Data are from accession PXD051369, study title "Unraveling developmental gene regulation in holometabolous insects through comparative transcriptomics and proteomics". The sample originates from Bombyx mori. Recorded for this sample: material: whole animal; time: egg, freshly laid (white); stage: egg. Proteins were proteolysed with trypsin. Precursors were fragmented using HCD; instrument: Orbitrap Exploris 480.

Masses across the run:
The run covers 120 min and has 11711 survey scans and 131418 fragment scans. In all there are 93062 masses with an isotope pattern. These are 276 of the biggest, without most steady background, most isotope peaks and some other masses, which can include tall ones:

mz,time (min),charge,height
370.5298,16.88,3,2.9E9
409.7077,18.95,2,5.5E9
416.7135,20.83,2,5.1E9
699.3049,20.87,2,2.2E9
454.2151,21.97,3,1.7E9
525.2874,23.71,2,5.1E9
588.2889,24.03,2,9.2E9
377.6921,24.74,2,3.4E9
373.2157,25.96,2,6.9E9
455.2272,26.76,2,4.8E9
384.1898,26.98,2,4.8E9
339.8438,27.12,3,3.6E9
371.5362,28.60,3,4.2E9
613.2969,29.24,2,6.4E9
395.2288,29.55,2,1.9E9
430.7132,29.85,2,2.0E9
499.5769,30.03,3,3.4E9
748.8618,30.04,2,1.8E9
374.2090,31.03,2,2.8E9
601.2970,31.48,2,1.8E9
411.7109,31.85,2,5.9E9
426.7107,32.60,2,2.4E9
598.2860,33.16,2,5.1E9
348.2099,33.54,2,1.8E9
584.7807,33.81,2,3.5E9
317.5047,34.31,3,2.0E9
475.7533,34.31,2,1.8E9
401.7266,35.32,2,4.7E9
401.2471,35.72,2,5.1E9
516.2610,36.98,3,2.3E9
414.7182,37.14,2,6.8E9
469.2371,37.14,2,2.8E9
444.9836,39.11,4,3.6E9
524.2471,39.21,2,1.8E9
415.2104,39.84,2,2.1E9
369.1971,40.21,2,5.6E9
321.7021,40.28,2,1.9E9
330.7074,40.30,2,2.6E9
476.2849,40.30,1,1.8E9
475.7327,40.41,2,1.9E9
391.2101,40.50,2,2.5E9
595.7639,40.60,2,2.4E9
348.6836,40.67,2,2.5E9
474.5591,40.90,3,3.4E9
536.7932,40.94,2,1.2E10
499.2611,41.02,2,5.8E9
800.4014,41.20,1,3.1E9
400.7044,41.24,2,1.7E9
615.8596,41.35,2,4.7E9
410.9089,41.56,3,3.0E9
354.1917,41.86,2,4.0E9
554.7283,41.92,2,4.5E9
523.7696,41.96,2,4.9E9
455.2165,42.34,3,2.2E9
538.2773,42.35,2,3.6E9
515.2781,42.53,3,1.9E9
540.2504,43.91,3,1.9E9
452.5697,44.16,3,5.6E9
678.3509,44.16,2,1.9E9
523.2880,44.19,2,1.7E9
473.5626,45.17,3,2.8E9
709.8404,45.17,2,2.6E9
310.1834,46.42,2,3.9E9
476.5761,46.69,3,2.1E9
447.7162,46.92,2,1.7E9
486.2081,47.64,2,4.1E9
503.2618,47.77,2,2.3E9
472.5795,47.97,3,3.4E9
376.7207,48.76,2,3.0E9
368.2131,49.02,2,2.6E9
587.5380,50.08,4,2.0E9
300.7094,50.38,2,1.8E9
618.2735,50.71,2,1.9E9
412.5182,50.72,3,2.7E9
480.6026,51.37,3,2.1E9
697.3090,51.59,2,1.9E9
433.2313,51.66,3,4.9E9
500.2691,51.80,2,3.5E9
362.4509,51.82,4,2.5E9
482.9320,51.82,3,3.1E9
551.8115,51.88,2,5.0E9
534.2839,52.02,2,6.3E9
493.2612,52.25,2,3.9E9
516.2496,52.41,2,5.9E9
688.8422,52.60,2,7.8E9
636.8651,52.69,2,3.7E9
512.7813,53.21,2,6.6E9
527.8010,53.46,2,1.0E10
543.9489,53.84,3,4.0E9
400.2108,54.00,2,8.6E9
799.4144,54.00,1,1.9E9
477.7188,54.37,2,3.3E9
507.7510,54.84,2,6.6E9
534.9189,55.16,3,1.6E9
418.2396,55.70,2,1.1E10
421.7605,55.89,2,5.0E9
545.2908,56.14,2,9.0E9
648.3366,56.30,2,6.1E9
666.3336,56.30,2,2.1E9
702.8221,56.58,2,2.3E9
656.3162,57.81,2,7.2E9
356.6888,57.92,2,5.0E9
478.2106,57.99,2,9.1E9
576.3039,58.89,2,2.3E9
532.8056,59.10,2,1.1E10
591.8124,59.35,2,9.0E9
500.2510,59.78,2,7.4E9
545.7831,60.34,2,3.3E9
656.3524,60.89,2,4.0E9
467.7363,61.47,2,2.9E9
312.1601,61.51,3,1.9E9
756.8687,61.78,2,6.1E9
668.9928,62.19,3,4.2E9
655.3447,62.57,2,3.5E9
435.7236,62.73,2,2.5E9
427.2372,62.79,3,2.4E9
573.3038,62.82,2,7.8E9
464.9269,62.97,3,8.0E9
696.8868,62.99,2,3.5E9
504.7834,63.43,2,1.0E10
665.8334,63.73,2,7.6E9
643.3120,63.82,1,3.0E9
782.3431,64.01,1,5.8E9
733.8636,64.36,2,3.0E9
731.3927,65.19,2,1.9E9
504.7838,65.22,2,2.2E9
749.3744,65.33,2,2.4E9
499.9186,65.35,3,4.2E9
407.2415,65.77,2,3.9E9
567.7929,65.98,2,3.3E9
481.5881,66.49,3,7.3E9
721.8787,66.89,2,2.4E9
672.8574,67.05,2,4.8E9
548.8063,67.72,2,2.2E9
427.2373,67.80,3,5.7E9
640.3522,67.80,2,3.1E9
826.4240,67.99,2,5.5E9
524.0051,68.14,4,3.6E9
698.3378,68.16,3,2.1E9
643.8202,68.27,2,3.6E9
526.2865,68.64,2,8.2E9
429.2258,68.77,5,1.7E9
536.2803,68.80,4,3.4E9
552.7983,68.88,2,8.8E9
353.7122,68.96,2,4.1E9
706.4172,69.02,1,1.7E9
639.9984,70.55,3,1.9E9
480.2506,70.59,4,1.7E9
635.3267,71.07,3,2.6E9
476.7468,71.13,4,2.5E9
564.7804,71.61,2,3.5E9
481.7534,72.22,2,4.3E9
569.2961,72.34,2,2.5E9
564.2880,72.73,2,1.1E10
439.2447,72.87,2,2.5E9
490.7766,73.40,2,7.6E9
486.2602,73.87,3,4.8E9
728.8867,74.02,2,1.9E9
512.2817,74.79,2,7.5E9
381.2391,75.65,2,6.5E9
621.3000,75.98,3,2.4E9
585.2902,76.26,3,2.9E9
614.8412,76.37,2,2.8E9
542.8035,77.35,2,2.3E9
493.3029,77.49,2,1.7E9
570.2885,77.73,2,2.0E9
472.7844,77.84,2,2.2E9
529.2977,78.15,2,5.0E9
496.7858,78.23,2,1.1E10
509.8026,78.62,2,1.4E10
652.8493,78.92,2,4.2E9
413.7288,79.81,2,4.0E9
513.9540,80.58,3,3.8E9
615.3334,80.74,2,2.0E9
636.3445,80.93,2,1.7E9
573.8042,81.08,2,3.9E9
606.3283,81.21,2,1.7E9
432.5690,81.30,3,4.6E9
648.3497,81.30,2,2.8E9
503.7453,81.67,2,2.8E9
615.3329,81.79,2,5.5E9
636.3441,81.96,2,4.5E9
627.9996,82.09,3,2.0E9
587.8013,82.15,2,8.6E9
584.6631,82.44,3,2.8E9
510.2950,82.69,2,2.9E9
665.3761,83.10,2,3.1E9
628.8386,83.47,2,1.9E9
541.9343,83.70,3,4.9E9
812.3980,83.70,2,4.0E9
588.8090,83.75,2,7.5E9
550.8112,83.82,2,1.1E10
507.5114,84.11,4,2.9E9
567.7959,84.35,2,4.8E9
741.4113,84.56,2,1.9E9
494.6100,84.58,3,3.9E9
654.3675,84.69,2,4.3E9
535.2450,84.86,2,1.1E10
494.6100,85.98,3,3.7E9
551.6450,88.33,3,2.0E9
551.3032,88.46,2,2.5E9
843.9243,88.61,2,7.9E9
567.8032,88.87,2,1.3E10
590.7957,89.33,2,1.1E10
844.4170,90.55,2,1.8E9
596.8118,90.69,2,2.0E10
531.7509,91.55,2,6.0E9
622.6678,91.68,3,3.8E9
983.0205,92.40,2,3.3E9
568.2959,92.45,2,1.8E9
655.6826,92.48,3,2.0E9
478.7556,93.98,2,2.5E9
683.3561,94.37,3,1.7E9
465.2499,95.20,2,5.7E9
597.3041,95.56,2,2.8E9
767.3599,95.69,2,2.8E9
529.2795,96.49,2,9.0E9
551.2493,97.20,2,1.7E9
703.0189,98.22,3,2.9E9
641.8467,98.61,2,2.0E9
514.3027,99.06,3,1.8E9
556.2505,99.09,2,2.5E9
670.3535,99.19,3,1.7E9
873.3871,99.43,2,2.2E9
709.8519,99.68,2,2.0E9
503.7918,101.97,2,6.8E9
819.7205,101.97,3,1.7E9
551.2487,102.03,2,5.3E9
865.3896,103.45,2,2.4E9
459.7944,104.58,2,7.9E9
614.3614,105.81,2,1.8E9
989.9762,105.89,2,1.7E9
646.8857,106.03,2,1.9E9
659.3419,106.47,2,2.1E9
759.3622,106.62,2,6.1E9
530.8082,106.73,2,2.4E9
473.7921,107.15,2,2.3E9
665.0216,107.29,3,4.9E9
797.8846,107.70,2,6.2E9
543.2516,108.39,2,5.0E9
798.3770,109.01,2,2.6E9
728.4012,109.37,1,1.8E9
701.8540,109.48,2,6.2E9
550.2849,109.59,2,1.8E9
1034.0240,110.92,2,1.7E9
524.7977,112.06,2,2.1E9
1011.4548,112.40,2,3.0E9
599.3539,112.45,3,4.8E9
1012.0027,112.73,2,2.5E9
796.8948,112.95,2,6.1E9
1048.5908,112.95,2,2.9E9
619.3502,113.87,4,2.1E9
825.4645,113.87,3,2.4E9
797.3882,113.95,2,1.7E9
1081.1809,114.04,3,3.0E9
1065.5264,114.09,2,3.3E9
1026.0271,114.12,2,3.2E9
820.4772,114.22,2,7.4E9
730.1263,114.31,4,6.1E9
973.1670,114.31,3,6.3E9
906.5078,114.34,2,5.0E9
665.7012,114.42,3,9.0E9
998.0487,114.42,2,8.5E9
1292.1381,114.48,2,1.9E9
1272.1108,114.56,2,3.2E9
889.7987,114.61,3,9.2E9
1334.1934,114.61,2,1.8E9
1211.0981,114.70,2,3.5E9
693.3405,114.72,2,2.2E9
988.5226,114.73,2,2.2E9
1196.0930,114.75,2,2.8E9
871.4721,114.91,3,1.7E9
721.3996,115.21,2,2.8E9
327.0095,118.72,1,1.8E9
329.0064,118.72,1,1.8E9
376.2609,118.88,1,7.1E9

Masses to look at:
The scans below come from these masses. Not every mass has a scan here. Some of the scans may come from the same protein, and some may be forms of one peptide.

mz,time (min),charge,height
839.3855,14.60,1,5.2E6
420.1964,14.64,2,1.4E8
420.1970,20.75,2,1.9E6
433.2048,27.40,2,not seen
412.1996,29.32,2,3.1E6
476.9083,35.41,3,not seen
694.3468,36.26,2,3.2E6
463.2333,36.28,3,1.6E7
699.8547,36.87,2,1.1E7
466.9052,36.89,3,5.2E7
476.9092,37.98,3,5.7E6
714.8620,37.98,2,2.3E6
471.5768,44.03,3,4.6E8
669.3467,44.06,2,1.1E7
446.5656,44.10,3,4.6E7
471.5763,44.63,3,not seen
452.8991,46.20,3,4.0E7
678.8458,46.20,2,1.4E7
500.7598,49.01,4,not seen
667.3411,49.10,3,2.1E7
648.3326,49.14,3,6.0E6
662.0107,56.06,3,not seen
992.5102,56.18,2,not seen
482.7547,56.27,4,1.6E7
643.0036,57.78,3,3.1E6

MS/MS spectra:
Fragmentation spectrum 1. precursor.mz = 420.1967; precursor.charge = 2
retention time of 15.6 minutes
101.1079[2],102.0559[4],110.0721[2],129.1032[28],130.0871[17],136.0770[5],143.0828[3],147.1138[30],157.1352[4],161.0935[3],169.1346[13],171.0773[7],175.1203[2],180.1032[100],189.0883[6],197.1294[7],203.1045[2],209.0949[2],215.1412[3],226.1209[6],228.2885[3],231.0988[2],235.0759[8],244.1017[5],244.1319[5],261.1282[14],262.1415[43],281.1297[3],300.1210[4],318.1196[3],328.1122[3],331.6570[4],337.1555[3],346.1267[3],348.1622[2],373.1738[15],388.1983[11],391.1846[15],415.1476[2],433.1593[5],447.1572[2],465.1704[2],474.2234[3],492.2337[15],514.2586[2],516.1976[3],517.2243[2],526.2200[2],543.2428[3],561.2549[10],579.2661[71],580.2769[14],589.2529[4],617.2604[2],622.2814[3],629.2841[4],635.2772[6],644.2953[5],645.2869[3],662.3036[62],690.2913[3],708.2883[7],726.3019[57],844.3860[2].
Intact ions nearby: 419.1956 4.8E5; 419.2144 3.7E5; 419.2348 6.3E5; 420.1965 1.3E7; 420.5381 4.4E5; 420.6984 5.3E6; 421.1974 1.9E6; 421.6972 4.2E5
Peptide: IM[Oxidation]STEDK, probability 99%
Fragment matches: [(579.2661, "y5"), (662.3036, "y6-CH4SO"), (726.3019, "y6"), (262.1415, "y2"), (147.1138, "y1"), (129.1032, "y1-H2O"), (130.0871, "y1-NH3"), (391.1846, "y3"), (373.1738, "y3-H2O"), (492.2337, "y4"), (261.1282, "b2"), (388.1983, "p-CH4SO^2+"), (561.2549, "y5-H2O"), (235.0759, "internal M[Oxidation]S"), (197.1294, "b2-CH4SO"), (171.0773, "internal ST-H2O"), (708.2883, "y6-H2O"), (189.0883, "internal ST"), (433.1593, "internal STED"), (244.1319, "y2-H2O"), (102.0559, "imm(E)"), (629.2841, "b6-CH4SO"), (161.0935, "internal ST-CO"), (474.2234, "y4-H2O"), (346.1267, "internal TED"), (281.1297, "y5-H2O^2+"), (231.0988, "internal TE"), (465.1704, "internal M[Oxidation]STE"), (348.1622, "b3"), (203.1045, "internal TE-CO"), (101.1079, "imm(K)")]

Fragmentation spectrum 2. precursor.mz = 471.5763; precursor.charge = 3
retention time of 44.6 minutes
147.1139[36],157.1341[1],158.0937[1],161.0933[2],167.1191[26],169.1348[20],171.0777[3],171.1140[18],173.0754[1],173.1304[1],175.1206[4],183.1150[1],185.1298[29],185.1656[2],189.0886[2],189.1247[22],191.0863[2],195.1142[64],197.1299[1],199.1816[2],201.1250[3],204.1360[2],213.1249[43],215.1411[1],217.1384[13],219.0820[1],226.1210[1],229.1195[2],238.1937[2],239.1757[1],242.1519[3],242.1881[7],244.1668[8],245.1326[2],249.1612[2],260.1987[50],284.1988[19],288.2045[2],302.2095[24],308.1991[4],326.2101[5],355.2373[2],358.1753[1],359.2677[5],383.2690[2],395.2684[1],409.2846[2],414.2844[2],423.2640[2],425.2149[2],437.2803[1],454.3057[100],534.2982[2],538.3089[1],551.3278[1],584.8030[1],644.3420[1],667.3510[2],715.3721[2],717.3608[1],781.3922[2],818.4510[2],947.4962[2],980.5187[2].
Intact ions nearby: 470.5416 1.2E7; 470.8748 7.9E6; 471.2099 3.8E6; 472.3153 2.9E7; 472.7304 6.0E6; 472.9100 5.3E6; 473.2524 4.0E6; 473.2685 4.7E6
Peptide: IMSTEDK[Carbamidomethyl]QYLK, probability 60%; else IMSTED[Carbamidomethyl]KQYLK, probability 10%
The fragments leave the site open.
Fragment matches, taking the likeliest candidate: [(260.1987, "y2"), (147.1139, "y1"), (217.1384, "a2"), (242.1881, "y2-H2O"), (245.1326, "b2"), (423.2640, "y3"), (980.5187, "y7"), (534.2982, "y4-NH3"), (551.3278, "y4"), (584.8030, "y9^2+")]

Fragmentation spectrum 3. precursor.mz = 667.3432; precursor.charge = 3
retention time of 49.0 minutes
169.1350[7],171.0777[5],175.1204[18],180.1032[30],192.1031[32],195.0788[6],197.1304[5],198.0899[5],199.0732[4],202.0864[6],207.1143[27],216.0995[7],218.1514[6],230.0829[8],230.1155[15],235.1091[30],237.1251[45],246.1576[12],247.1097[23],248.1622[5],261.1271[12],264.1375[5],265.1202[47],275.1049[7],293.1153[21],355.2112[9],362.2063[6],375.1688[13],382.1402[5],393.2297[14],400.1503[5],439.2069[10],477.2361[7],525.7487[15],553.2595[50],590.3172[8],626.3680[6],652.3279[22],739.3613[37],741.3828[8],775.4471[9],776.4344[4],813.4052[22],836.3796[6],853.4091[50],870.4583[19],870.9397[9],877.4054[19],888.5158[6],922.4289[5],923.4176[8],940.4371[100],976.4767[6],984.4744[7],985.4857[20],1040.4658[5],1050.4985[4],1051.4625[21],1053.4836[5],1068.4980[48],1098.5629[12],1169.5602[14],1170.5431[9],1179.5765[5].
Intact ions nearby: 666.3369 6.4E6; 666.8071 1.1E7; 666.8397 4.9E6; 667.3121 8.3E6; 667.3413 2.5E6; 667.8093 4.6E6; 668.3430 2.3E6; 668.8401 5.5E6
Peptide: IM[Oxidation]STEDKQYLK[Carbamidomethyl]LDNTK, probability 40%
Fragment matches: [(870.4583, "y14^2+"), (230.1155, "y4-H2O^2+"), (261.1271, "b2"), (775.4471, "y6"), (590.3172, "y5"), (477.2361, "y4"), (888.5158, "y7"), (362.2063, "y3"), (197.1304, "b2-CH4SO"), (248.1622, "y2")]

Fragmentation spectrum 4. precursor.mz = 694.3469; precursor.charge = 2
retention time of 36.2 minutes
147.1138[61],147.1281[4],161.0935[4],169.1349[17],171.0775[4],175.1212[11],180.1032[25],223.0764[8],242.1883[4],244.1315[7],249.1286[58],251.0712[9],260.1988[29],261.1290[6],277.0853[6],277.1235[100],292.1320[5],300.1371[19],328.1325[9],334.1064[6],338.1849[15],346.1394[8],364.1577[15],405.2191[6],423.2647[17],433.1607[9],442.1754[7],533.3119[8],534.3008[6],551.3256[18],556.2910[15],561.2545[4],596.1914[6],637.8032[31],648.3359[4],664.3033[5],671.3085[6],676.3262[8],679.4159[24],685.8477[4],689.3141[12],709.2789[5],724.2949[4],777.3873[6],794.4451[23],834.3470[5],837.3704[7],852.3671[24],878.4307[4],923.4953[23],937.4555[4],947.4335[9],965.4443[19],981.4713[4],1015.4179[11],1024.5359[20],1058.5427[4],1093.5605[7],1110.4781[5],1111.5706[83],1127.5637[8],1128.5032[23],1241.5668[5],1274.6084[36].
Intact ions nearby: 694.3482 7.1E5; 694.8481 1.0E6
Peptide: IM[Dioxidation]STEDKQYLK, probability 90%
Fragment matches: [(277.1235, "b2"), (1111.5706, "y9"), (147.1138, "y1"), (249.1286, "a2"), (1274.6084, "y10"), (637.8032, "y10^2+"), (260.1988, "y2"), (679.4159, "y5"), (923.4953, "y7"), (1128.5032, "b9"), (794.4451, "y6"), (1024.5359, "y8"), (965.4443, "b8"), (551.3256, "y4"), (423.2647, "y3"), (556.2910, "y9^2+"), (364.1577, "b3"), (251.0712, "internal M[Dioxidation]S"), (433.1607, "internal STED"), (947.4335, "b8-H2O"), (533.3119, "y4-H2O"), (223.0764, "internal M[Dioxidation]S-CO"), (346.1394, "b3-H2O"), (1093.5605, "y9-H2O"), (244.1315, "internal DK"), (837.3704, "b7"), (405.2191, "internal QYL"), (534.3008, "y4-NH3"), (1241.5668, "b10"), (1110.4781, "b9-H2O"), (709.2789, "b6"), (292.1320, "internal QY"), (242.1883, "y2-H2O")]

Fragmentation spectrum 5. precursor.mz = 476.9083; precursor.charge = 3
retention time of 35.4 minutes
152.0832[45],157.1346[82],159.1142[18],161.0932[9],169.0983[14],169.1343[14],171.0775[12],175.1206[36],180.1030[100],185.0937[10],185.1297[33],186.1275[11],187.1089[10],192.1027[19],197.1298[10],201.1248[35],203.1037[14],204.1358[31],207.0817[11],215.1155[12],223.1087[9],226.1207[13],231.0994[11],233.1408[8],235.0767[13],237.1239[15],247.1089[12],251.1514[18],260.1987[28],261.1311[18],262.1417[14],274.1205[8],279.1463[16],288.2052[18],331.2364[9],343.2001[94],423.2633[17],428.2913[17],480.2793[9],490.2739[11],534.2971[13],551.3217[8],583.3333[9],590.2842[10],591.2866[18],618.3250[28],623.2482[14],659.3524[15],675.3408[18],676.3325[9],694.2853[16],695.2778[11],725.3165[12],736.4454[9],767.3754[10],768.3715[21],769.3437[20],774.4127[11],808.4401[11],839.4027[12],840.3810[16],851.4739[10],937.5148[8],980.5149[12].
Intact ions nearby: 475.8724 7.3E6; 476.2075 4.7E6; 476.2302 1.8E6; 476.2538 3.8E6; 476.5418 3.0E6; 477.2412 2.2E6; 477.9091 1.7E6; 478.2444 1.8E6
Peptide: IM[Oxidation]STEDK[Carbamidomethyl]QYLK, probability 40%
Fragment matches: [(260.1987, "y2"), (261.1311, "b2"), (423.2633, "y3"), (534.2971, "y4-NH3"), (980.5149, "y7"), (197.1298, "b2-CH4SO"), (851.4739, "y6"), (736.4454, "y5"), (551.3217, "y4")]

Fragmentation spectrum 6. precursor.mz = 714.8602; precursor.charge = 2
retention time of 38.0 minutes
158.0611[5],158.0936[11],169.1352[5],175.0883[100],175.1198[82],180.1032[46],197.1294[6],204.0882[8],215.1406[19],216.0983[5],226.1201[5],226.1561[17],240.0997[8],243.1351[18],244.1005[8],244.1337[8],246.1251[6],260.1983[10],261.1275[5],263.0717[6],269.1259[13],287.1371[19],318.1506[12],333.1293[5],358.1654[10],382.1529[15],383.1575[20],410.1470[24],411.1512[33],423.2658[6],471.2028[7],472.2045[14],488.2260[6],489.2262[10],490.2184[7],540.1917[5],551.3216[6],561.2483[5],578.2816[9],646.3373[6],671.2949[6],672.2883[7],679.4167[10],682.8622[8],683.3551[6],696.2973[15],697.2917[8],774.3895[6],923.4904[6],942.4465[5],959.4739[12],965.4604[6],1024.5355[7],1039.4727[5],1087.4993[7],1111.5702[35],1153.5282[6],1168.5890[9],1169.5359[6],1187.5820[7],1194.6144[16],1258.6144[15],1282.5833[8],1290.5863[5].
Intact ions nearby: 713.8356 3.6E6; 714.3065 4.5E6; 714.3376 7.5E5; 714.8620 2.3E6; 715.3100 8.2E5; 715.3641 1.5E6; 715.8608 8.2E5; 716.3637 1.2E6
Relative to scan 4, this peptide measures about 41.03 Da heavier. Shared peaks include scan 4's y2, y3, y4, y5, y7, y8 and y9. Shifted by that mass: scan 4's b2 to 318.1506, b9 to 1169.5359.
Peptide: [Carbamidomethyl]-IM[Oxidation]STEDKQYLK, probability 85%
Fragment matches: [(1111.5702, "y9"), (1194.6144, "y10-CH4SO"), (1258.6144, "y10"), (318.1506, "b2"), (260.1983, "y2"), (679.4167, "y5"), (682.8622, "p-CH4SO^2+"), (1024.5355, "y8"), (423.2658, "y3"), (1169.5359, "b9"), (488.2260, "b4-H2O"), (923.4904, "y7"), (551.3216, "y4")]

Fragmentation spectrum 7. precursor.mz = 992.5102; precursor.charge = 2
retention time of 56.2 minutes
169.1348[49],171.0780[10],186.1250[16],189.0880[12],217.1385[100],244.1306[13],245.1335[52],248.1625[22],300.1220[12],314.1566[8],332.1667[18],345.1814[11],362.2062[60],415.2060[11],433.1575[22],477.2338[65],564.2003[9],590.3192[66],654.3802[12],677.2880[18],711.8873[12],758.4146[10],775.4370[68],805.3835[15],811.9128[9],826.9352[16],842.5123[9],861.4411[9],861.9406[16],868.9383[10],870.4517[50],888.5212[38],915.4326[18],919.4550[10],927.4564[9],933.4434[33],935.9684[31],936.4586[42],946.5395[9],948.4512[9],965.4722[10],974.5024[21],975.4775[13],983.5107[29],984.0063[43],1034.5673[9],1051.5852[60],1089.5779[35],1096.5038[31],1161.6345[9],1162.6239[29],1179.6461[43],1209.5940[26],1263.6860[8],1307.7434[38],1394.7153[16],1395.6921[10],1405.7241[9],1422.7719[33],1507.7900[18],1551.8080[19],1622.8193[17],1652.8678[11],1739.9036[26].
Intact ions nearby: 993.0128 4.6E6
Peptide: IMSTEDKQYLK[Carbamidomethyl]LDNTK, probability 90%
Fragment matches: [(217.1385, "a2"), (775.4370, "y6"), (590.3192, "y5"), (477.2338, "y4"), (362.2062, "y3"), (1051.5852, "y8"), (245.1335, "b2"), (870.4517, "y14^2+"), (1179.6461, "y9"), (984.0063, "p-NH3^2+"), (888.5212, "y7"), (1307.7434, "y10"), (933.4434, "b8"), (1422.7719, "y11"), (1096.5038, "b9"), (935.9684, "y15^2+"), (983.5107, "p-H2O^2+"), (1162.6239, "y9-NH3"), (1739.9036, "y14"), (1209.5940, "b10"), (248.1625, "y2"), (433.1575, "internal STED"), (1551.8080, "y12"), (1507.7900, "b12"), (332.1667, "b3"), (915.4326, "b8-H2O"), (677.2880, "b6"), (1622.8193, "b13"), (861.9406, "y14-NH3^2+"), (826.9352, "y13^2+"), (1394.7153, "b11"), (805.3835, "b7"), (244.1306, "internal DK"), (711.8873, "y11^2+"), (654.3802, "y10^2+"), (189.0880, "internal ST"), (415.2060, "b4-H2O"), (1652.8678, "y13"), (345.1814, "y3-NH3"), (171.0780, "internal ST-H2O"), (868.9383, "b14^2+"), (919.4550, "b15^2+"), (758.4146, "y6-NH3"), (1161.6345, "y9-H2O"), (861.4411, "y14-H2O^2+"), (811.9128, "b13^2+"), (1034.5673, "y8-NH3"), (927.4564, "y15-NH3^2+"), (314.1566, "b3-H2O")]

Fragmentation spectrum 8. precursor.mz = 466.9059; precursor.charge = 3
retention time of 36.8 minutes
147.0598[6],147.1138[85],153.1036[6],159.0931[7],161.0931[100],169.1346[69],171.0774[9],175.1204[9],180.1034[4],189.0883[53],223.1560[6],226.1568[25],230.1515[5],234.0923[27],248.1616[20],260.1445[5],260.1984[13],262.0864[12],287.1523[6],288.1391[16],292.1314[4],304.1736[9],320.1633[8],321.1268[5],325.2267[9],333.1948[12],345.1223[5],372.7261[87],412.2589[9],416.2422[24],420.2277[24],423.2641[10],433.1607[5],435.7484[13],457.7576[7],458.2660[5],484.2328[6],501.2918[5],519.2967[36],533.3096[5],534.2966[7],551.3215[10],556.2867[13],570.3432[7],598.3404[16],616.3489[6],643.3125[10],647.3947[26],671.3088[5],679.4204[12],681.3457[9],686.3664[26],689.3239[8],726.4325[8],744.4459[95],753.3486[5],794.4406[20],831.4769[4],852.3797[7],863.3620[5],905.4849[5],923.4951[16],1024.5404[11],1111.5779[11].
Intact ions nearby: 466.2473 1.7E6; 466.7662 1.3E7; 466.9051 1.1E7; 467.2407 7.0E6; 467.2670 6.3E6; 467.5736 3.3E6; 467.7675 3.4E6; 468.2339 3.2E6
Against scan 4, the neutral mass is about 11.02 Da heavier. Shared peaks include scan 4's y3, y4, y5, y6, y7, y8, y9 and y9^2+. Shifted by that mass: that scan's b2 to 288.1391.
Peptide: [Carbamyl]-IMSTEDKQYLK, probability 50%
Fragment matches: [(147.1138, "y1"), (420.2277, "internal KQY"), (794.4406, "y6"), (923.4951, "y7"), (288.1391, "b2"), (260.1984, "y2"), (556.2867, "y9^2+"), (679.4204, "y5"), (1024.5404, "y8"), (1111.5779, "y9"), (551.3215, "y4"), (423.2641, "y3"), (534.2966, "y4-NH3"), (905.4849, "y7-H2O"), (433.1607, "internal STED"), (260.1445, "a2"), (533.3096, "y4-H2O")]

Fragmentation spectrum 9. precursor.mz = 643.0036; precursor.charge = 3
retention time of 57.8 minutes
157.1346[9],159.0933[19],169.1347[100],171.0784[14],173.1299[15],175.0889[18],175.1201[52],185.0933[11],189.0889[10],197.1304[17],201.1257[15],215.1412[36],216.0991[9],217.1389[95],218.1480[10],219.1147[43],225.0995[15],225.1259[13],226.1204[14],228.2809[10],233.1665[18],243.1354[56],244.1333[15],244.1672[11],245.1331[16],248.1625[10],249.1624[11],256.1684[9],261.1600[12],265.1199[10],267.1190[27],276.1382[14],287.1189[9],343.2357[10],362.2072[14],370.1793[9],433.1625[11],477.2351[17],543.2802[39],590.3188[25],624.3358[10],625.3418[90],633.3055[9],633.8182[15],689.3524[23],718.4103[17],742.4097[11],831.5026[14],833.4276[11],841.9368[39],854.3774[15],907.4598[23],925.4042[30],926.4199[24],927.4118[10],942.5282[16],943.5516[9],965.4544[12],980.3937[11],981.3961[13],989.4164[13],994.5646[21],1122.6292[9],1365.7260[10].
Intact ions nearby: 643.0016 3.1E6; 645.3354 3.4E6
Relative to scan 7, this peptide measures about 57.02 Da lighter. Shared peaks include scan 7's b2, y2, y3, y4 and y5. Shifted by that mass: that scan's y6 to 718.4103, y7 to 831.5026, y8 to 994.5646, y9 to 1122.6292, y11 to 1365.7260.
Peptide: IMSTEDKQYLKLDNTK, probability 99%
Fragment matches: [(217.1389, "a2"), (841.9368, "y14^2+"), (590.3188, "y5"), (907.4598, "y15^2+"), (994.5646, "y8"), (718.4103, "y6"), (477.2351, "y4"), (245.1331, "b2"), (831.5026, "y7"), (362.2072, "y3"), (833.4276, "y14-NH3^2+"), (433.1625, "internal STED"), (1365.7260, "y11"), (248.1625, "y2"), (1122.6292, "y9")]

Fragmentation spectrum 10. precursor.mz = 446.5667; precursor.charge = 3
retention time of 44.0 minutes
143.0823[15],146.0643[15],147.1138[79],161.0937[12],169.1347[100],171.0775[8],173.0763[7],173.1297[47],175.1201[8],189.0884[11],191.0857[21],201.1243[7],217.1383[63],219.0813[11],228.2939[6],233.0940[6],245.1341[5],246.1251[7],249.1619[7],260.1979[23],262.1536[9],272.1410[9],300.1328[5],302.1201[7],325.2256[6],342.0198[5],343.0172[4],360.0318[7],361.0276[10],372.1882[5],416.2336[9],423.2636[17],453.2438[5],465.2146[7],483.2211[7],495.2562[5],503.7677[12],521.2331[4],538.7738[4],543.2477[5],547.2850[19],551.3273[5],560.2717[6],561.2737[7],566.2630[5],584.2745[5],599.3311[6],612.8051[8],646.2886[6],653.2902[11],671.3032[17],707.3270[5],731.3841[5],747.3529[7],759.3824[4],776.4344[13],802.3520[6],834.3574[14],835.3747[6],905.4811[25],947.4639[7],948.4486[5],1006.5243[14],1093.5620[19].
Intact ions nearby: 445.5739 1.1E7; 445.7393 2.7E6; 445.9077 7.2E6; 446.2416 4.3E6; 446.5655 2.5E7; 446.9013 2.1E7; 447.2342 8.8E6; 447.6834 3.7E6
Compared with scan 4, this peptide measures about 50.00 Da lighter. Shared peaks include that scan's y1, y2, y3 and y4. Shifted by that mass, divided by the ion's charge: scan 4's y10^2+ to 612.8051.
Peptide: IMSTED[Dehydrated]KQYLK, probability 85%
Fragment matches: [(147.1138, "y1"), (217.1383, "a2"), (905.4811, "y7"), (260.1979, "y2"), (1093.5620, "y9"), (547.2850, "y9^2+"), (423.2636, "y3"), (1006.5243, "y8"), (776.4344, "y6"), (503.7677, "y8^2+"), (612.8051, "y10^2+"), (483.2211, "internal ED[Dehydrated]KQ"), (245.1341, "b2"), (453.2438, "y7^2+"), (495.2562, "y8-NH3^2+"), (551.3273, "y4"), (538.7738, "y9-NH3^2+")]

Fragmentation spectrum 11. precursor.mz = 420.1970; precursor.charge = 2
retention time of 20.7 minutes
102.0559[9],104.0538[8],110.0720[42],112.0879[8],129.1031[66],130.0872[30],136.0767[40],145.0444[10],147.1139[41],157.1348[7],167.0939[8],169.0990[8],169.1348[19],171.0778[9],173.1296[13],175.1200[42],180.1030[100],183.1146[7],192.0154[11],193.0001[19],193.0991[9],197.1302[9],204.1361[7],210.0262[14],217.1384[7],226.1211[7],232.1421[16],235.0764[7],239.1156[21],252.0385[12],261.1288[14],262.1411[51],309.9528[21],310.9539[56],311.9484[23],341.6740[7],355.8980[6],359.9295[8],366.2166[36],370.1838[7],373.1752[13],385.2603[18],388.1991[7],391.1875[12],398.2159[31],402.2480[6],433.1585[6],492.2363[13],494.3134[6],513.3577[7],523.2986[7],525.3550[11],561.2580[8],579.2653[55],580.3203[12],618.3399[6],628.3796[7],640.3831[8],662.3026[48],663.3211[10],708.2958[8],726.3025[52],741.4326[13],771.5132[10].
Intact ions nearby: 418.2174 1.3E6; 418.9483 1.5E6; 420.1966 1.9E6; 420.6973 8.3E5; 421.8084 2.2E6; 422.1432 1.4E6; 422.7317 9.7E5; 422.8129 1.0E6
The same precursor as scan 1, but 5 min later. Shared peaks include scan 1's b2, y1, y2, y3, y4, y5 and y6.
Peptide: IM[Oxidation]STEDK, probability 99%
Fragment matches: [(129.1031, "y1-H2O"), (579.2653, "y5"), (726.3025, "y6"), (262.1411, "y2"), (662.3026, "y6-CH4SO"), (147.1139, "y1"), (130.0872, "y1-NH3"), (261.1288, "b2"), (373.1752, "y3-H2O"), (492.2363, "y4"), (391.1875, "y3"), (197.1302, "b2-CH4SO"), (102.0559, "imm(E)"), (561.2580, "y5-H2O"), (104.0538, "imm(M)"), (708.2958, "y6-H2O"), (388.1991, "p-CH4SO^2+"), (433.1585, "internal STED")]

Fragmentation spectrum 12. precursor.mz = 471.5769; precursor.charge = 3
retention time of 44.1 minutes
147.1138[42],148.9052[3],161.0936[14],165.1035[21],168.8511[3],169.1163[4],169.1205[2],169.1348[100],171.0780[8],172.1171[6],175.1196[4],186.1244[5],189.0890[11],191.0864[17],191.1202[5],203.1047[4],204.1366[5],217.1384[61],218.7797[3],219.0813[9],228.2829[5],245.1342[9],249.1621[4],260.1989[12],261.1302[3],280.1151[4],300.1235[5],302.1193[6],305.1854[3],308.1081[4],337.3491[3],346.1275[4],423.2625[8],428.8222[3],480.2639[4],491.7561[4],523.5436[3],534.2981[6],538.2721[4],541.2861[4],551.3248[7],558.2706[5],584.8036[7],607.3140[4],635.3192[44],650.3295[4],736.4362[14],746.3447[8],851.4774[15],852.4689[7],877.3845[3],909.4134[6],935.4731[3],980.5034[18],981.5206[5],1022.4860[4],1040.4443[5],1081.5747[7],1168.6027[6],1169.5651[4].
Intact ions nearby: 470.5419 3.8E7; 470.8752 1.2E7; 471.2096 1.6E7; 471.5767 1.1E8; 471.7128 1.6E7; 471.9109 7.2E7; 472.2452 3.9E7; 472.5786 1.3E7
Compared with scan 6, this peptide measures about 16.00 Da lighter. The peaks in common include scan 6's y2, y3 and y4.
Peptide: IMSTEDK[Carbamidomethyl]QYLK, probability 75%
Fragment matches: [(217.1384, "a2"), (147.1138, "y1"), (980.5034, "y7"), (851.4774, "y6"), (736.4362, "y5"), (260.1989, "y2"), (245.1342, "b2"), (423.2625, "y3"), (1081.5747, "y8"), (584.8036, "y9^2+"), (551.3248, "y4"), (1168.6027, "y9"), (534.2981, "y4-NH3"), (346.1275, "internal TED"), (650.3295, "y10^2+"), (541.2861, "y8^2+")]

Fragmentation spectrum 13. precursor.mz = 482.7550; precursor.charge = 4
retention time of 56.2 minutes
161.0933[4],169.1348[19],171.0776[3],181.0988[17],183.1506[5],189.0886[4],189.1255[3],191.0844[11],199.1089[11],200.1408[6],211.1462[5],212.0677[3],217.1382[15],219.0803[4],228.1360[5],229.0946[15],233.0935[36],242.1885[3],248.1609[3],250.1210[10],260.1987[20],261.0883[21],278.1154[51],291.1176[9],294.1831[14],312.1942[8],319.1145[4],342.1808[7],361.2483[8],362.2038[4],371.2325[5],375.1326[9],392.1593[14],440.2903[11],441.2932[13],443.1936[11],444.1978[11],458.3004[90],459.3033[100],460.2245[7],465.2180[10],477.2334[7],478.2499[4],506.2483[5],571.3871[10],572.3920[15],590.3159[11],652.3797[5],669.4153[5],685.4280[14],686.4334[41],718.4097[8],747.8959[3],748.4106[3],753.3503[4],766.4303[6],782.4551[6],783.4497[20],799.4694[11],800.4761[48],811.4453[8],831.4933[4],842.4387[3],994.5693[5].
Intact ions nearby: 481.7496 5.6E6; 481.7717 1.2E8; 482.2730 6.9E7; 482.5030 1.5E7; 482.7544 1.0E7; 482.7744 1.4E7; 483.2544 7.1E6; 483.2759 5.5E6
Peptide: IMSTEDKQYLKLDNTK selected as M+1, probability 90%
Fragment matches: [(217.1382, "a2"), (590.3159, "y5"), (718.4097, "y6"), (477.2334, "y4"), (478.2499, "p-NH3^4+"), (362.2038, "y3"), (831.4933, "y7"), (248.1609, "y2"), (747.8959, "y12^2+")]

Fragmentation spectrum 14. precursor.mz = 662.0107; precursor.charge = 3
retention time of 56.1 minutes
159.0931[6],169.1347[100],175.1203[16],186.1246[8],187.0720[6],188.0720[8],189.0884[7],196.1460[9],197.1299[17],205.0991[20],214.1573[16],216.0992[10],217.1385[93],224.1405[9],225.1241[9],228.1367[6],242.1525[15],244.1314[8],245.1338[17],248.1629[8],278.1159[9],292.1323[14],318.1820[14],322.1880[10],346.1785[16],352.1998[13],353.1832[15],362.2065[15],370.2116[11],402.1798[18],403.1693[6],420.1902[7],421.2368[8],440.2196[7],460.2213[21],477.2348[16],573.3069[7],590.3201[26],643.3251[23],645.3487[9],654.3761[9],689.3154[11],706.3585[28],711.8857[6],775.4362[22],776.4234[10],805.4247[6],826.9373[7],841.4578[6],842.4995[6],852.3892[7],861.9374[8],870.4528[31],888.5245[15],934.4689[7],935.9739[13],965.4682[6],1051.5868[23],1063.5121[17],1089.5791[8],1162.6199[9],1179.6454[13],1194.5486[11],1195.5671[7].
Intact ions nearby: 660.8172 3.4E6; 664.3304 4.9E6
Same neutral mass as scan 7, in a different charge state and at about the same time. Recurring here: scan 7's y7, y8, y9, y10^2+, y11^2+, y13^2+, y14^2+ and y15^2+.
Peptide: IMSTEDKQYLK[Carbamidomethyl]LDNTK, probability 75%
Fragment matches: [(217.1385, "a2"), (870.4528, "y14^2+"), (590.3201, "y5"), (1051.5868, "y8"), (775.4362, "y6"), (245.1338, "b2"), (477.2348, "y4"), (888.5245, "y7"), (362.2065, "y3"), (1179.6454, "y9"), (935.9739, "y15^2+"), (654.3761, "y10^2+"), (1162.6199, "y9-NH3"), (248.1629, "y2"), (861.9374, "y14-NH3^2+"), (826.9373, "y13^2+"), (711.8857, "y11^2+")]

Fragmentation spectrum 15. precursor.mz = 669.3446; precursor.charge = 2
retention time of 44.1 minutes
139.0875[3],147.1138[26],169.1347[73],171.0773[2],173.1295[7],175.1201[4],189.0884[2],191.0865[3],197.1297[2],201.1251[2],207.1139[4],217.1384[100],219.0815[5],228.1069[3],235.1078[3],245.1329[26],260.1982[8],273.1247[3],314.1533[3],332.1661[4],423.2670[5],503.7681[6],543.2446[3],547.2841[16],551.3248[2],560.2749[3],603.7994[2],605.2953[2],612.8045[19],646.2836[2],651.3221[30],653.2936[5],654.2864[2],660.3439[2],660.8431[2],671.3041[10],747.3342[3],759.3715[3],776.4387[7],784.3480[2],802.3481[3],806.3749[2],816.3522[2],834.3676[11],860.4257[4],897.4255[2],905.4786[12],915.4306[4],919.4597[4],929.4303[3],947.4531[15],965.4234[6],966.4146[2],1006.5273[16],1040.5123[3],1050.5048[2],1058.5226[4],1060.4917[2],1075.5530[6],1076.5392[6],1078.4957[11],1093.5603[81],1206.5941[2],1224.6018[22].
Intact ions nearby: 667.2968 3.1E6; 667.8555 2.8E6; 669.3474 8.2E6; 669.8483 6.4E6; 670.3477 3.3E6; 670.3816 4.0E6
Same neutral mass as scan 10, in a different charge state and at about the same time. Shared peaks include scan 10's y4, y6, y7, y8, y8^2+, y9, y9^2+ and y10^2+.
Peptide: IMSTED[Dehydrated]KQYLK, probability 85%
Fragment matches: [(217.1384, "a2"), (1093.5603, "y9"), (245.1329, "b2"), (147.1138, "y1"), (1224.6018, "y10"), (612.8045, "y10^2+"), (1006.5273, "y8"), (547.2841, "y9^2+"), (905.4786, "y7"), (1078.4957, "b9"), (260.1982, "y2"), (776.4387, "y6"), (1075.5530, "y9-H2O"), (1076.5392, "y9-NH3"), (503.7681, "y8^2+"), (219.0815, "internal MS"), (423.2670, "y3"), (915.4306, "b8"), (332.1661, "b3"), (314.1533, "b3-H2O"), (191.0865, "internal MS-CO"), (1050.5048, "a9"), (551.3248, "y4"), (1206.5941, "y10-H2O"), (603.7994, "y10-H2O^2+"), (171.0773, "internal ST-H2O"), (660.8431, "p-H2O^2+ M+1"), (660.3439, "p-H2O^2+"), (189.0884, "internal ST"), (897.4255, "b8-H2O"), (1060.4917, "b9-H2O")]

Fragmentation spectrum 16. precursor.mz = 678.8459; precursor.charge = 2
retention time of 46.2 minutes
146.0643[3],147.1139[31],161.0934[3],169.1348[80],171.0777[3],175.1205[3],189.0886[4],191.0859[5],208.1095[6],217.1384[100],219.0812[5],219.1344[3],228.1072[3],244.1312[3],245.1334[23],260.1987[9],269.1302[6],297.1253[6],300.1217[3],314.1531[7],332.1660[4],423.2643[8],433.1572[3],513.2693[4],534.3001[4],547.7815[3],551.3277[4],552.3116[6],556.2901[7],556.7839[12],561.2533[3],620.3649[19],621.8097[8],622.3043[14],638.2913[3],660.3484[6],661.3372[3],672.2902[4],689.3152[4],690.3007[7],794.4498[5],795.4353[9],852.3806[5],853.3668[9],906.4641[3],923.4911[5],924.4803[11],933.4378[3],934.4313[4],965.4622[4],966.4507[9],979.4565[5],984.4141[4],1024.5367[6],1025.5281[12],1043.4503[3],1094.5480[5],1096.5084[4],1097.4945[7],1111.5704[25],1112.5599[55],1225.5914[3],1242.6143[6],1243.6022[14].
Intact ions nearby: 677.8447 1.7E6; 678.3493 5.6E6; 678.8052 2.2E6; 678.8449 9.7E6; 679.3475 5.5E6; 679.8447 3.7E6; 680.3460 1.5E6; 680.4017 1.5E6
Relative to scan 10, this peptide measures about 19.00 Da heavier. Shared peaks include that scan's b2, y1, y2 and y3. Shifted by that mass, divided by the ion's charge: that scan's y6 to 795.4353, y7 to 924.4803, y8 to 1025.5281, y8^2+ to 513.2693, y9 to 1112.5599.
Peptide: IMSTEDKQ[Deamidated]YLK, probability 95%
Fragment matches: [(217.1384, "a2"), (1112.5599, "y9"), (147.1139, "y1"), (245.1334, "b2"), (622.3043, "y10^2+"), (1243.6022, "y10"), (1025.5281, "y8"), (556.7839, "y9^2+"), (924.4803, "y7"), (260.1987, "y2"), (795.4353, "y6"), (423.2643, "y3"), (314.1531, "b3-H2O"), (1097.4945, "b9"), (552.3116, "y4"), (219.0812, "internal MS"), (191.0859, "internal MS-CO"), (1094.5480, "y9-H2O"), (513.2693, "y8^2+"), (534.3001, "y4-H2O"), (332.1660, "b3"), (189.0886, "internal ST"), (934.4313, "b8"), (171.0777, "internal ST-H2O"), (244.1312, "internal DK"), (547.7815, "y9-H2O^2+"), (161.0934, "internal ST-CO"), (1225.5914, "y10-H2O"), (906.4641, "y7-H2O")]

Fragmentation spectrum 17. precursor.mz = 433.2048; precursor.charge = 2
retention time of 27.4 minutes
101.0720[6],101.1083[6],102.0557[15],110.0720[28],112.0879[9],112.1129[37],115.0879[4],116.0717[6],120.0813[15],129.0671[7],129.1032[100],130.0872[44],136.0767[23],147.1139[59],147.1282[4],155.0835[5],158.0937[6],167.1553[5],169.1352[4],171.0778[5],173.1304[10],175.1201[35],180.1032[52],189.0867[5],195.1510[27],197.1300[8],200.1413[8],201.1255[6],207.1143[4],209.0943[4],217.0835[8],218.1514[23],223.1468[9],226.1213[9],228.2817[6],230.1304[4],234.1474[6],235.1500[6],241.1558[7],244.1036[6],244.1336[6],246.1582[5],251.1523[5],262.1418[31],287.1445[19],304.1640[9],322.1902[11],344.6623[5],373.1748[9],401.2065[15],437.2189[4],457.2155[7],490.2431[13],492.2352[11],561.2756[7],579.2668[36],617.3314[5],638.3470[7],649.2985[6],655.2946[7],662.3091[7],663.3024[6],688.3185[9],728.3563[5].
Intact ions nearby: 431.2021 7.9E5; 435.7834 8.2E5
Against scan 11, the neutral mass is about 26.02 Da heavier. Shared peaks include scan 11's y1, y2, y4 and y5. Moved by the same mass: scan 11's b2 to 287.1445.
Peptide: [Delta:H(2)C(2)]-IM[Oxidation]STEDK, probability 90%
Fragment matches: [(129.1032, "y1-H2O"), (147.1139, "y1"), (130.0872, "y1-NH3"), (112.1129, "a1"), (579.2668, "y5"), (262.1418, "y2"), (287.1445, "b2"), (401.2065, "p-CH4SO^2+"), (102.0557, "imm(E)"), (492.2352, "y4"), (223.1468, "b2-CH4SO"), (373.1748, "y3-H2O"), (662.3091, "y6-CH4SO"), (655.2946, "b6-CH4SO"), (457.2155, "b4-H2O"), (244.1336, "y2-H2O"), (101.1083, "imm(K)")]

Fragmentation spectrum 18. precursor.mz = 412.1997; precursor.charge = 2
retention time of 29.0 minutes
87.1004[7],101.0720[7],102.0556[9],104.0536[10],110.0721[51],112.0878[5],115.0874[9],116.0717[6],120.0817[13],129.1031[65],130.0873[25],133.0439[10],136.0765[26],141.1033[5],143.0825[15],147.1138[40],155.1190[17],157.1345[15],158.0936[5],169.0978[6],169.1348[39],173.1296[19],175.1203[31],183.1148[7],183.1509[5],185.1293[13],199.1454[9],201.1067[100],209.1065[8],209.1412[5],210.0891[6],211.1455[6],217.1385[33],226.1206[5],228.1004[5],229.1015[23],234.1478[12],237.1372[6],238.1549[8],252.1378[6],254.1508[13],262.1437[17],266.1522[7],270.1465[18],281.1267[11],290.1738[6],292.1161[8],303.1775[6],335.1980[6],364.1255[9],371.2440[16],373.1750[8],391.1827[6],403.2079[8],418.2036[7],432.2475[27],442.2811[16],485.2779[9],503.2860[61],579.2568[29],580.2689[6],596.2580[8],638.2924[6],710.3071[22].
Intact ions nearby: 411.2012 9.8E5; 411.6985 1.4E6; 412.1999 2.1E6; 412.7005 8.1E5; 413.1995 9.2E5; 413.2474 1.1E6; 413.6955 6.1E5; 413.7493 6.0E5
Relative to scan 1, the neutral mass is about 15.99 Da lighter. The peaks in common include that scan's y1, y2, y3 and y5. Moved by the same mass: that scan's y6 to 710.3071.
Peptide: IMSTEDK, probability 98%
Fragment matches: [(129.1031, "y1-H2O"), (147.1138, "y1"), (217.1385, "a2"), (579.2568, "y5"), (130.0873, "y1-NH3"), (710.3071, "y6"), (262.1437, "y2"), (281.1267, "y5-H2O^2+"), (104.0536, "imm(M)"), (102.0556, "imm(E)"), (373.1750, "y3-H2O"), (391.1827, "y3")]

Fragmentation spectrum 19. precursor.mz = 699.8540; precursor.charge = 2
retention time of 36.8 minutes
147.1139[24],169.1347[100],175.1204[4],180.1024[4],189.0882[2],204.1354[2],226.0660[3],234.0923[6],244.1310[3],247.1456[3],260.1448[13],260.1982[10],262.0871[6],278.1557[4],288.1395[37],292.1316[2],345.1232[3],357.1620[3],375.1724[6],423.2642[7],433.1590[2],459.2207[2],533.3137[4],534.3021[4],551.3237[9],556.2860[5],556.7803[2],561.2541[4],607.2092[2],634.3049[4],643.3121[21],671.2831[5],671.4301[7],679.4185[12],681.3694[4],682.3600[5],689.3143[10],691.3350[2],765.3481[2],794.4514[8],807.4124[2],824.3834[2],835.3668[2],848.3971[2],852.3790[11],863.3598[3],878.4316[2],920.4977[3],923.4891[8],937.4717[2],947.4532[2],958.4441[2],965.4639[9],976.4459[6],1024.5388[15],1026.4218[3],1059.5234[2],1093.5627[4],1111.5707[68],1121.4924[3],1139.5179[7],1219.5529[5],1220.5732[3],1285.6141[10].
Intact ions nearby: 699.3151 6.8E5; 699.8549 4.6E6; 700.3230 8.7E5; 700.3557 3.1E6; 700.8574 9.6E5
Peptide: not identified

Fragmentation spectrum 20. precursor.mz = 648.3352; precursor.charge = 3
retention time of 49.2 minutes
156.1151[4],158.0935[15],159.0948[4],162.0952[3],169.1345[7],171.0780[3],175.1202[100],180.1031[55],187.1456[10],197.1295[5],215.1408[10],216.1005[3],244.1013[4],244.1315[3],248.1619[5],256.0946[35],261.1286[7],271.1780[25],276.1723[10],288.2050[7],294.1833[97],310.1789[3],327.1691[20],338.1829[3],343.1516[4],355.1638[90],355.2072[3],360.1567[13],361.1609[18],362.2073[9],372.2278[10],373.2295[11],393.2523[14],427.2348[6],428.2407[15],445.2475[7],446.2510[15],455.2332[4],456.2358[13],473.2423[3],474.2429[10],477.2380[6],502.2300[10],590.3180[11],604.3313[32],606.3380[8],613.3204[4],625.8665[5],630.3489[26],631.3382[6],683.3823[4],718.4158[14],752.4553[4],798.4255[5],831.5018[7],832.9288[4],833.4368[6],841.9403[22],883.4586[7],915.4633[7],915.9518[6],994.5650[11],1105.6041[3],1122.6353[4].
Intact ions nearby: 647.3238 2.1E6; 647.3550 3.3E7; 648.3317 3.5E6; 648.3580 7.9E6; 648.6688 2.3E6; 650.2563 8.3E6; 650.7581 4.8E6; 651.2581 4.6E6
Against scan 9, this peptide measures about 15.99 Da heavier. The peaks in common include that scan's y3, y4, y5, y6, y7, y8, y9 and y14^2+. Shifted by that mass, divided by the ion's charge: that scan's b2 to 261.1286, y15^2+ to 915.4633.
Peptide: IM[Oxidation]STEDKQYLKLDNTK, probability 90%
Fragment matches: [(841.9403, "y14^2+"), (718.4158, "y6"), (590.3180, "y5"), (994.5650, "y8"), (362.2073, "y3"), (261.1286, "b2"), (915.4633, "y15^2+"), (831.5018, "y7"), (883.4586, "y15-CH4SO^2+"), (477.2380, "y4"), (833.4368, "y14-NH3^2+"), (798.4255, "y13^2+"), (197.1295, "b2-CH4SO"), (248.1619, "y2"), (625.8665, "y10^2+"), (1122.6353, "y9"), (832.9288, "y14-H2O^2+"), (683.3823, "y11^2+"), (1105.6041, "y9-NH3")]

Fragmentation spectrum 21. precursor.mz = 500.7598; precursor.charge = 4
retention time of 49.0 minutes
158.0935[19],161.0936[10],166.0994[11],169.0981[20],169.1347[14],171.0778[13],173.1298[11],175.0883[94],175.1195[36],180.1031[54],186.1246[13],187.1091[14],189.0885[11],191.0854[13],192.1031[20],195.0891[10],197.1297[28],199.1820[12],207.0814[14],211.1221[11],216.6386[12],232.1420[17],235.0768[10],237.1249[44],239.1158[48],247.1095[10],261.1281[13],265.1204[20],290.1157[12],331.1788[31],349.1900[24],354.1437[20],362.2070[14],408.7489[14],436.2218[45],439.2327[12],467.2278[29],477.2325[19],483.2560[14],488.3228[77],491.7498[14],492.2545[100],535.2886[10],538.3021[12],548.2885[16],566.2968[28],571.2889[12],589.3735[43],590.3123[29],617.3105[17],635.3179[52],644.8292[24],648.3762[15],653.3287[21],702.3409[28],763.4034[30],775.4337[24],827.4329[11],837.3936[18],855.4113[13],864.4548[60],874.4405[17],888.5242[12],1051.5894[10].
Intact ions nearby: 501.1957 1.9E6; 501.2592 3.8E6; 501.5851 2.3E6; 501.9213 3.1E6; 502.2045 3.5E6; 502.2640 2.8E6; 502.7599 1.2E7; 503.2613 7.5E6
Peptide: IM[Oxidation]STEDKQYLK[Carbamidomethyl]LDNTK, probability 40%
Fragment matches: [(239.1158, "y4^2+"), (590.3123, "y5"), (197.1297, "b2-CH4SO"), (775.4337, "y6"), (477.2325, "y4"), (362.2070, "y3"), (261.1281, "b2"), (888.5242, "y7"), (1051.5894, "y8")]

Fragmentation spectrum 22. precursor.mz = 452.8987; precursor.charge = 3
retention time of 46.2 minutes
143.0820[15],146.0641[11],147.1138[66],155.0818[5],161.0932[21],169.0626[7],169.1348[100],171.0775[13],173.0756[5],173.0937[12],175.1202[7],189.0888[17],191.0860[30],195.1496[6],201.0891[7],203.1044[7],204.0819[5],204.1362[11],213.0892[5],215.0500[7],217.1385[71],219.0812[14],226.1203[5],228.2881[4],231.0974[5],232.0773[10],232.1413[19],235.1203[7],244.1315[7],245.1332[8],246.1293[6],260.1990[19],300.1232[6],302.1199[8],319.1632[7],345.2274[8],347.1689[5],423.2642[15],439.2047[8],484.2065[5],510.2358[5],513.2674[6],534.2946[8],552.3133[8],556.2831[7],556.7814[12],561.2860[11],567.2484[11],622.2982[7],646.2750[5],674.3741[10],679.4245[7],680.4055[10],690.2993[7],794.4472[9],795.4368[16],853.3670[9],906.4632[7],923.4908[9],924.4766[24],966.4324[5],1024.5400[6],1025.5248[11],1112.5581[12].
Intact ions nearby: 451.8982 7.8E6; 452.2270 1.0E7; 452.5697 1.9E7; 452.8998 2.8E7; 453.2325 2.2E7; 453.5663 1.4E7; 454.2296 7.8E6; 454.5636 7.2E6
The same neutral mass as scan 16, in a different charge state and at about the same time. The peaks in common include scan 16's y4, y6, y7, y8, y8^2+, y9, y9^2+ and y10^2+.
Peptide: IMSTEDKQ[Deamidated]YLK, probability 99%
Fragment matches: [(217.1385, "a2"), (147.1138, "y1"), (924.4766, "y7"), (260.1990, "y2"), (795.4368, "y6"), (423.2642, "y3"), (556.7814, "y9^2+"), (1112.5581, "y9"), (1025.5248, "y8"), (680.4055, "y5"), (552.3133, "y4"), (534.2946, "y4-H2O"), (245.1332, "b2"), (906.4632, "y7-H2O"), (622.2982, "y10^2+"), (513.2674, "y8^2+")]

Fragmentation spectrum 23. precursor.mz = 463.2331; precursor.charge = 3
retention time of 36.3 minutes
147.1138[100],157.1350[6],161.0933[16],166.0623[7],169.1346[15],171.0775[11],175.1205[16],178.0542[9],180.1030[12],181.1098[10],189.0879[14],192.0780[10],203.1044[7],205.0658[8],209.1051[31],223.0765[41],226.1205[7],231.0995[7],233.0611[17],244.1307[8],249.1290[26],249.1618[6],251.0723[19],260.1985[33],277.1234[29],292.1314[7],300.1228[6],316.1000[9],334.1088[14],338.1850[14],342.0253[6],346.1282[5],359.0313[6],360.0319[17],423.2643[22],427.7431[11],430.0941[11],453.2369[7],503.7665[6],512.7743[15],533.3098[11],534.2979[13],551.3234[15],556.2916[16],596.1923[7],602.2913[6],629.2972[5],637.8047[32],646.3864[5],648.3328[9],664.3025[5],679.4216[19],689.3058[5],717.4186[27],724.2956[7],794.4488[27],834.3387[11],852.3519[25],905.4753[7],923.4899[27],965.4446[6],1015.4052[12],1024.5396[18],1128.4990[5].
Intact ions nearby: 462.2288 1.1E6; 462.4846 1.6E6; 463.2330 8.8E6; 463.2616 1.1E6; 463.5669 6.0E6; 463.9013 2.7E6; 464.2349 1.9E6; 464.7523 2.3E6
Same neutral mass as scan 4, in a different charge state and at about the same time. Shared peaks include that scan's y3, y4, y5, y6, y7, y8, y9^2+ and y10^2+.
Peptide: IM[Dioxidation]STEDKQYLK, probability 90%
Fragment matches: [(147.1138, "y1"), (223.0765, "internal M[Dioxidation]S-CO"), (260.1985, "y2"), (637.8047, "y10^2+"), (277.1234, "b2"), (794.4488, "y6"), (923.4899, "y7"), (249.1290, "a2"), (423.2643, "y3"), (679.4216, "y5"), (251.0723, "internal M[Dioxidation]S"), (1024.5396, "y8"), (233.0611, "internal M[Dioxidation]S-H2O"), (161.0933, "internal ST-CO"), (556.2916, "y9^2+"), (512.7743, "y8^2+"), (551.3234, "y4"), (189.0879, "internal ST"), (534.2979, "y4-NH3"), (171.0775, "internal ST-H2O"), (533.3098, "y4-H2O"), (244.1307, "internal DK"), (203.1044, "internal TE-CO"), (905.4753, "y7-H2O"), (231.0995, "internal TE"), (292.1314, "internal QY"), (503.7665, "y8-H2O^2+"), (346.1282, "internal TED"), (629.2972, "y10-NH3^2+"), (1128.4990, "b9")]

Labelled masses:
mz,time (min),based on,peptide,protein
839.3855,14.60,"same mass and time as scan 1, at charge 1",IM[Oxidation]STEDK,Low molecular mass lipoprotein PBMHP-6 (P09334)
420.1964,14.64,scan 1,IM[Oxidation]STEDK,Low molecular mass lipoprotein PBMHP-6 (P09334)
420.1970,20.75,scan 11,IM[Oxidation]STEDK,Low molecular mass lipoprotein PBMHP-6 (P09334)
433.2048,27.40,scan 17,[Delta:H(2)C(2)]-IM[Oxidation]STEDK,Low molecular mass lipoprotein PBMHP-6 (P09334)
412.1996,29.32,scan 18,IMSTEDK,Low molecular mass lipoprotein PBMHP-6 (P09334)
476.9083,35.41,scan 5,IM[Oxidation]STEDK[Carbamidomethyl]QYLK (only a guess),"Low molecular mass lipoprotein PBMHP-6 (P09334), if the peptide is right"
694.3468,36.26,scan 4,IM[Dioxidation]STEDKQYLK,Low molecular mass lipoprotein PBMHP-6 (P09334)
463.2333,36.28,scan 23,IM[Dioxidation]STEDKQYLK,Low molecular mass lipoprotein PBMHP-6 (P09334)
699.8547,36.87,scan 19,unknown,-
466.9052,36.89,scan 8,[Carbamyl]-IMSTEDKQYLK (uncertain),"Low molecular mass lipoprotein PBMHP-6 (P09334), if the peptide is right"
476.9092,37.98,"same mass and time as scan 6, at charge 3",[Carbamidomethyl]-IM[Oxidation]STEDKQYLK,Low molecular mass lipoprotein PBMHP-6 (P09334)
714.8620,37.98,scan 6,[Carbamidomethyl]-IM[Oxidation]STEDKQYLK,Low molecular mass lipoprotein PBMHP-6 (P09334)
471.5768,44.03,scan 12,IMSTEDK[Carbamidomethyl]QYLK (uncertain),"Low molecular mass lipoprotein PBMHP-6 (P09334), if the peptide is right"
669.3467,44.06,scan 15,IMSTED[Dehydrated]KQYLK,Low molecular mass lipoprotein PBMHP-6 (P09334)
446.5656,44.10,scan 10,IMSTED[Dehydrated]KQYLK,Low molecular mass lipoprotein PBMHP-6 (P09334)
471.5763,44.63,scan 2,IMSTEDK[Carbamidomethyl]QYLK (uncertain),"Low molecular mass lipoprotein PBMHP-6 (P09334), if the peptide is right"
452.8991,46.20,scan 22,IMSTEDKQ[Deamidated]YLK,Low molecular mass lipoprotein PBMHP-6 (P09334)
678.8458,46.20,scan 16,IMSTEDKQ[Deamidated]YLK,Low molecular mass lipoprotein PBMHP-6 (P09334)
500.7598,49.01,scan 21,IM[Oxidation]STEDKQYLK[Carbamidomethyl]LDNTK (only a guess),"Low molecular mass lipoprotein PBMHP-6 (P09334), if the peptide is right"
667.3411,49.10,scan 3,IM[Oxidation]STEDKQYLK[Carbamidomethyl]LDNTK (only a guess),"Low molecular mass lipoprotein PBMHP-6 (P09334), if the peptide is right"
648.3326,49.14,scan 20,IM[Oxidation]STEDKQYLKLDNTK,Low molecular mass lipoprotein PBMHP-6 (P09334)
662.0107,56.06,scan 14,IMSTEDKQYLK[Carbamidomethyl]LDNTK (uncertain),"Low molecular mass lipoprotein PBMHP-6 (P09334), if the peptide is right"
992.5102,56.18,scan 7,IMSTEDKQYLK[Carbamidomethyl]LDNTK,Low molecular mass lipoprotein PBMHP-6 (P09334)
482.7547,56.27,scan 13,IMSTEDKQYLKLDNTK selected as M+1,Low molecular mass lipoprotein PBMHP-6 (P09334)
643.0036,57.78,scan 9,IMSTEDKQYLKLDNTK,Low molecular mass lipoprotein PBMHP-6 (P09334)

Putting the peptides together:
- Scans 1, 4, 6, 7, 9, 10, 11, 13, 15, 16, 17, 18, 20, 22 and 23: 3 peptides of Low molecular mass lipoprotein PBMHP-6 (P09334). These scans cover residues 161-176 of its 256 residues. Scans 2, 3, 5, 8, 12, 14 and 21 may belong here too.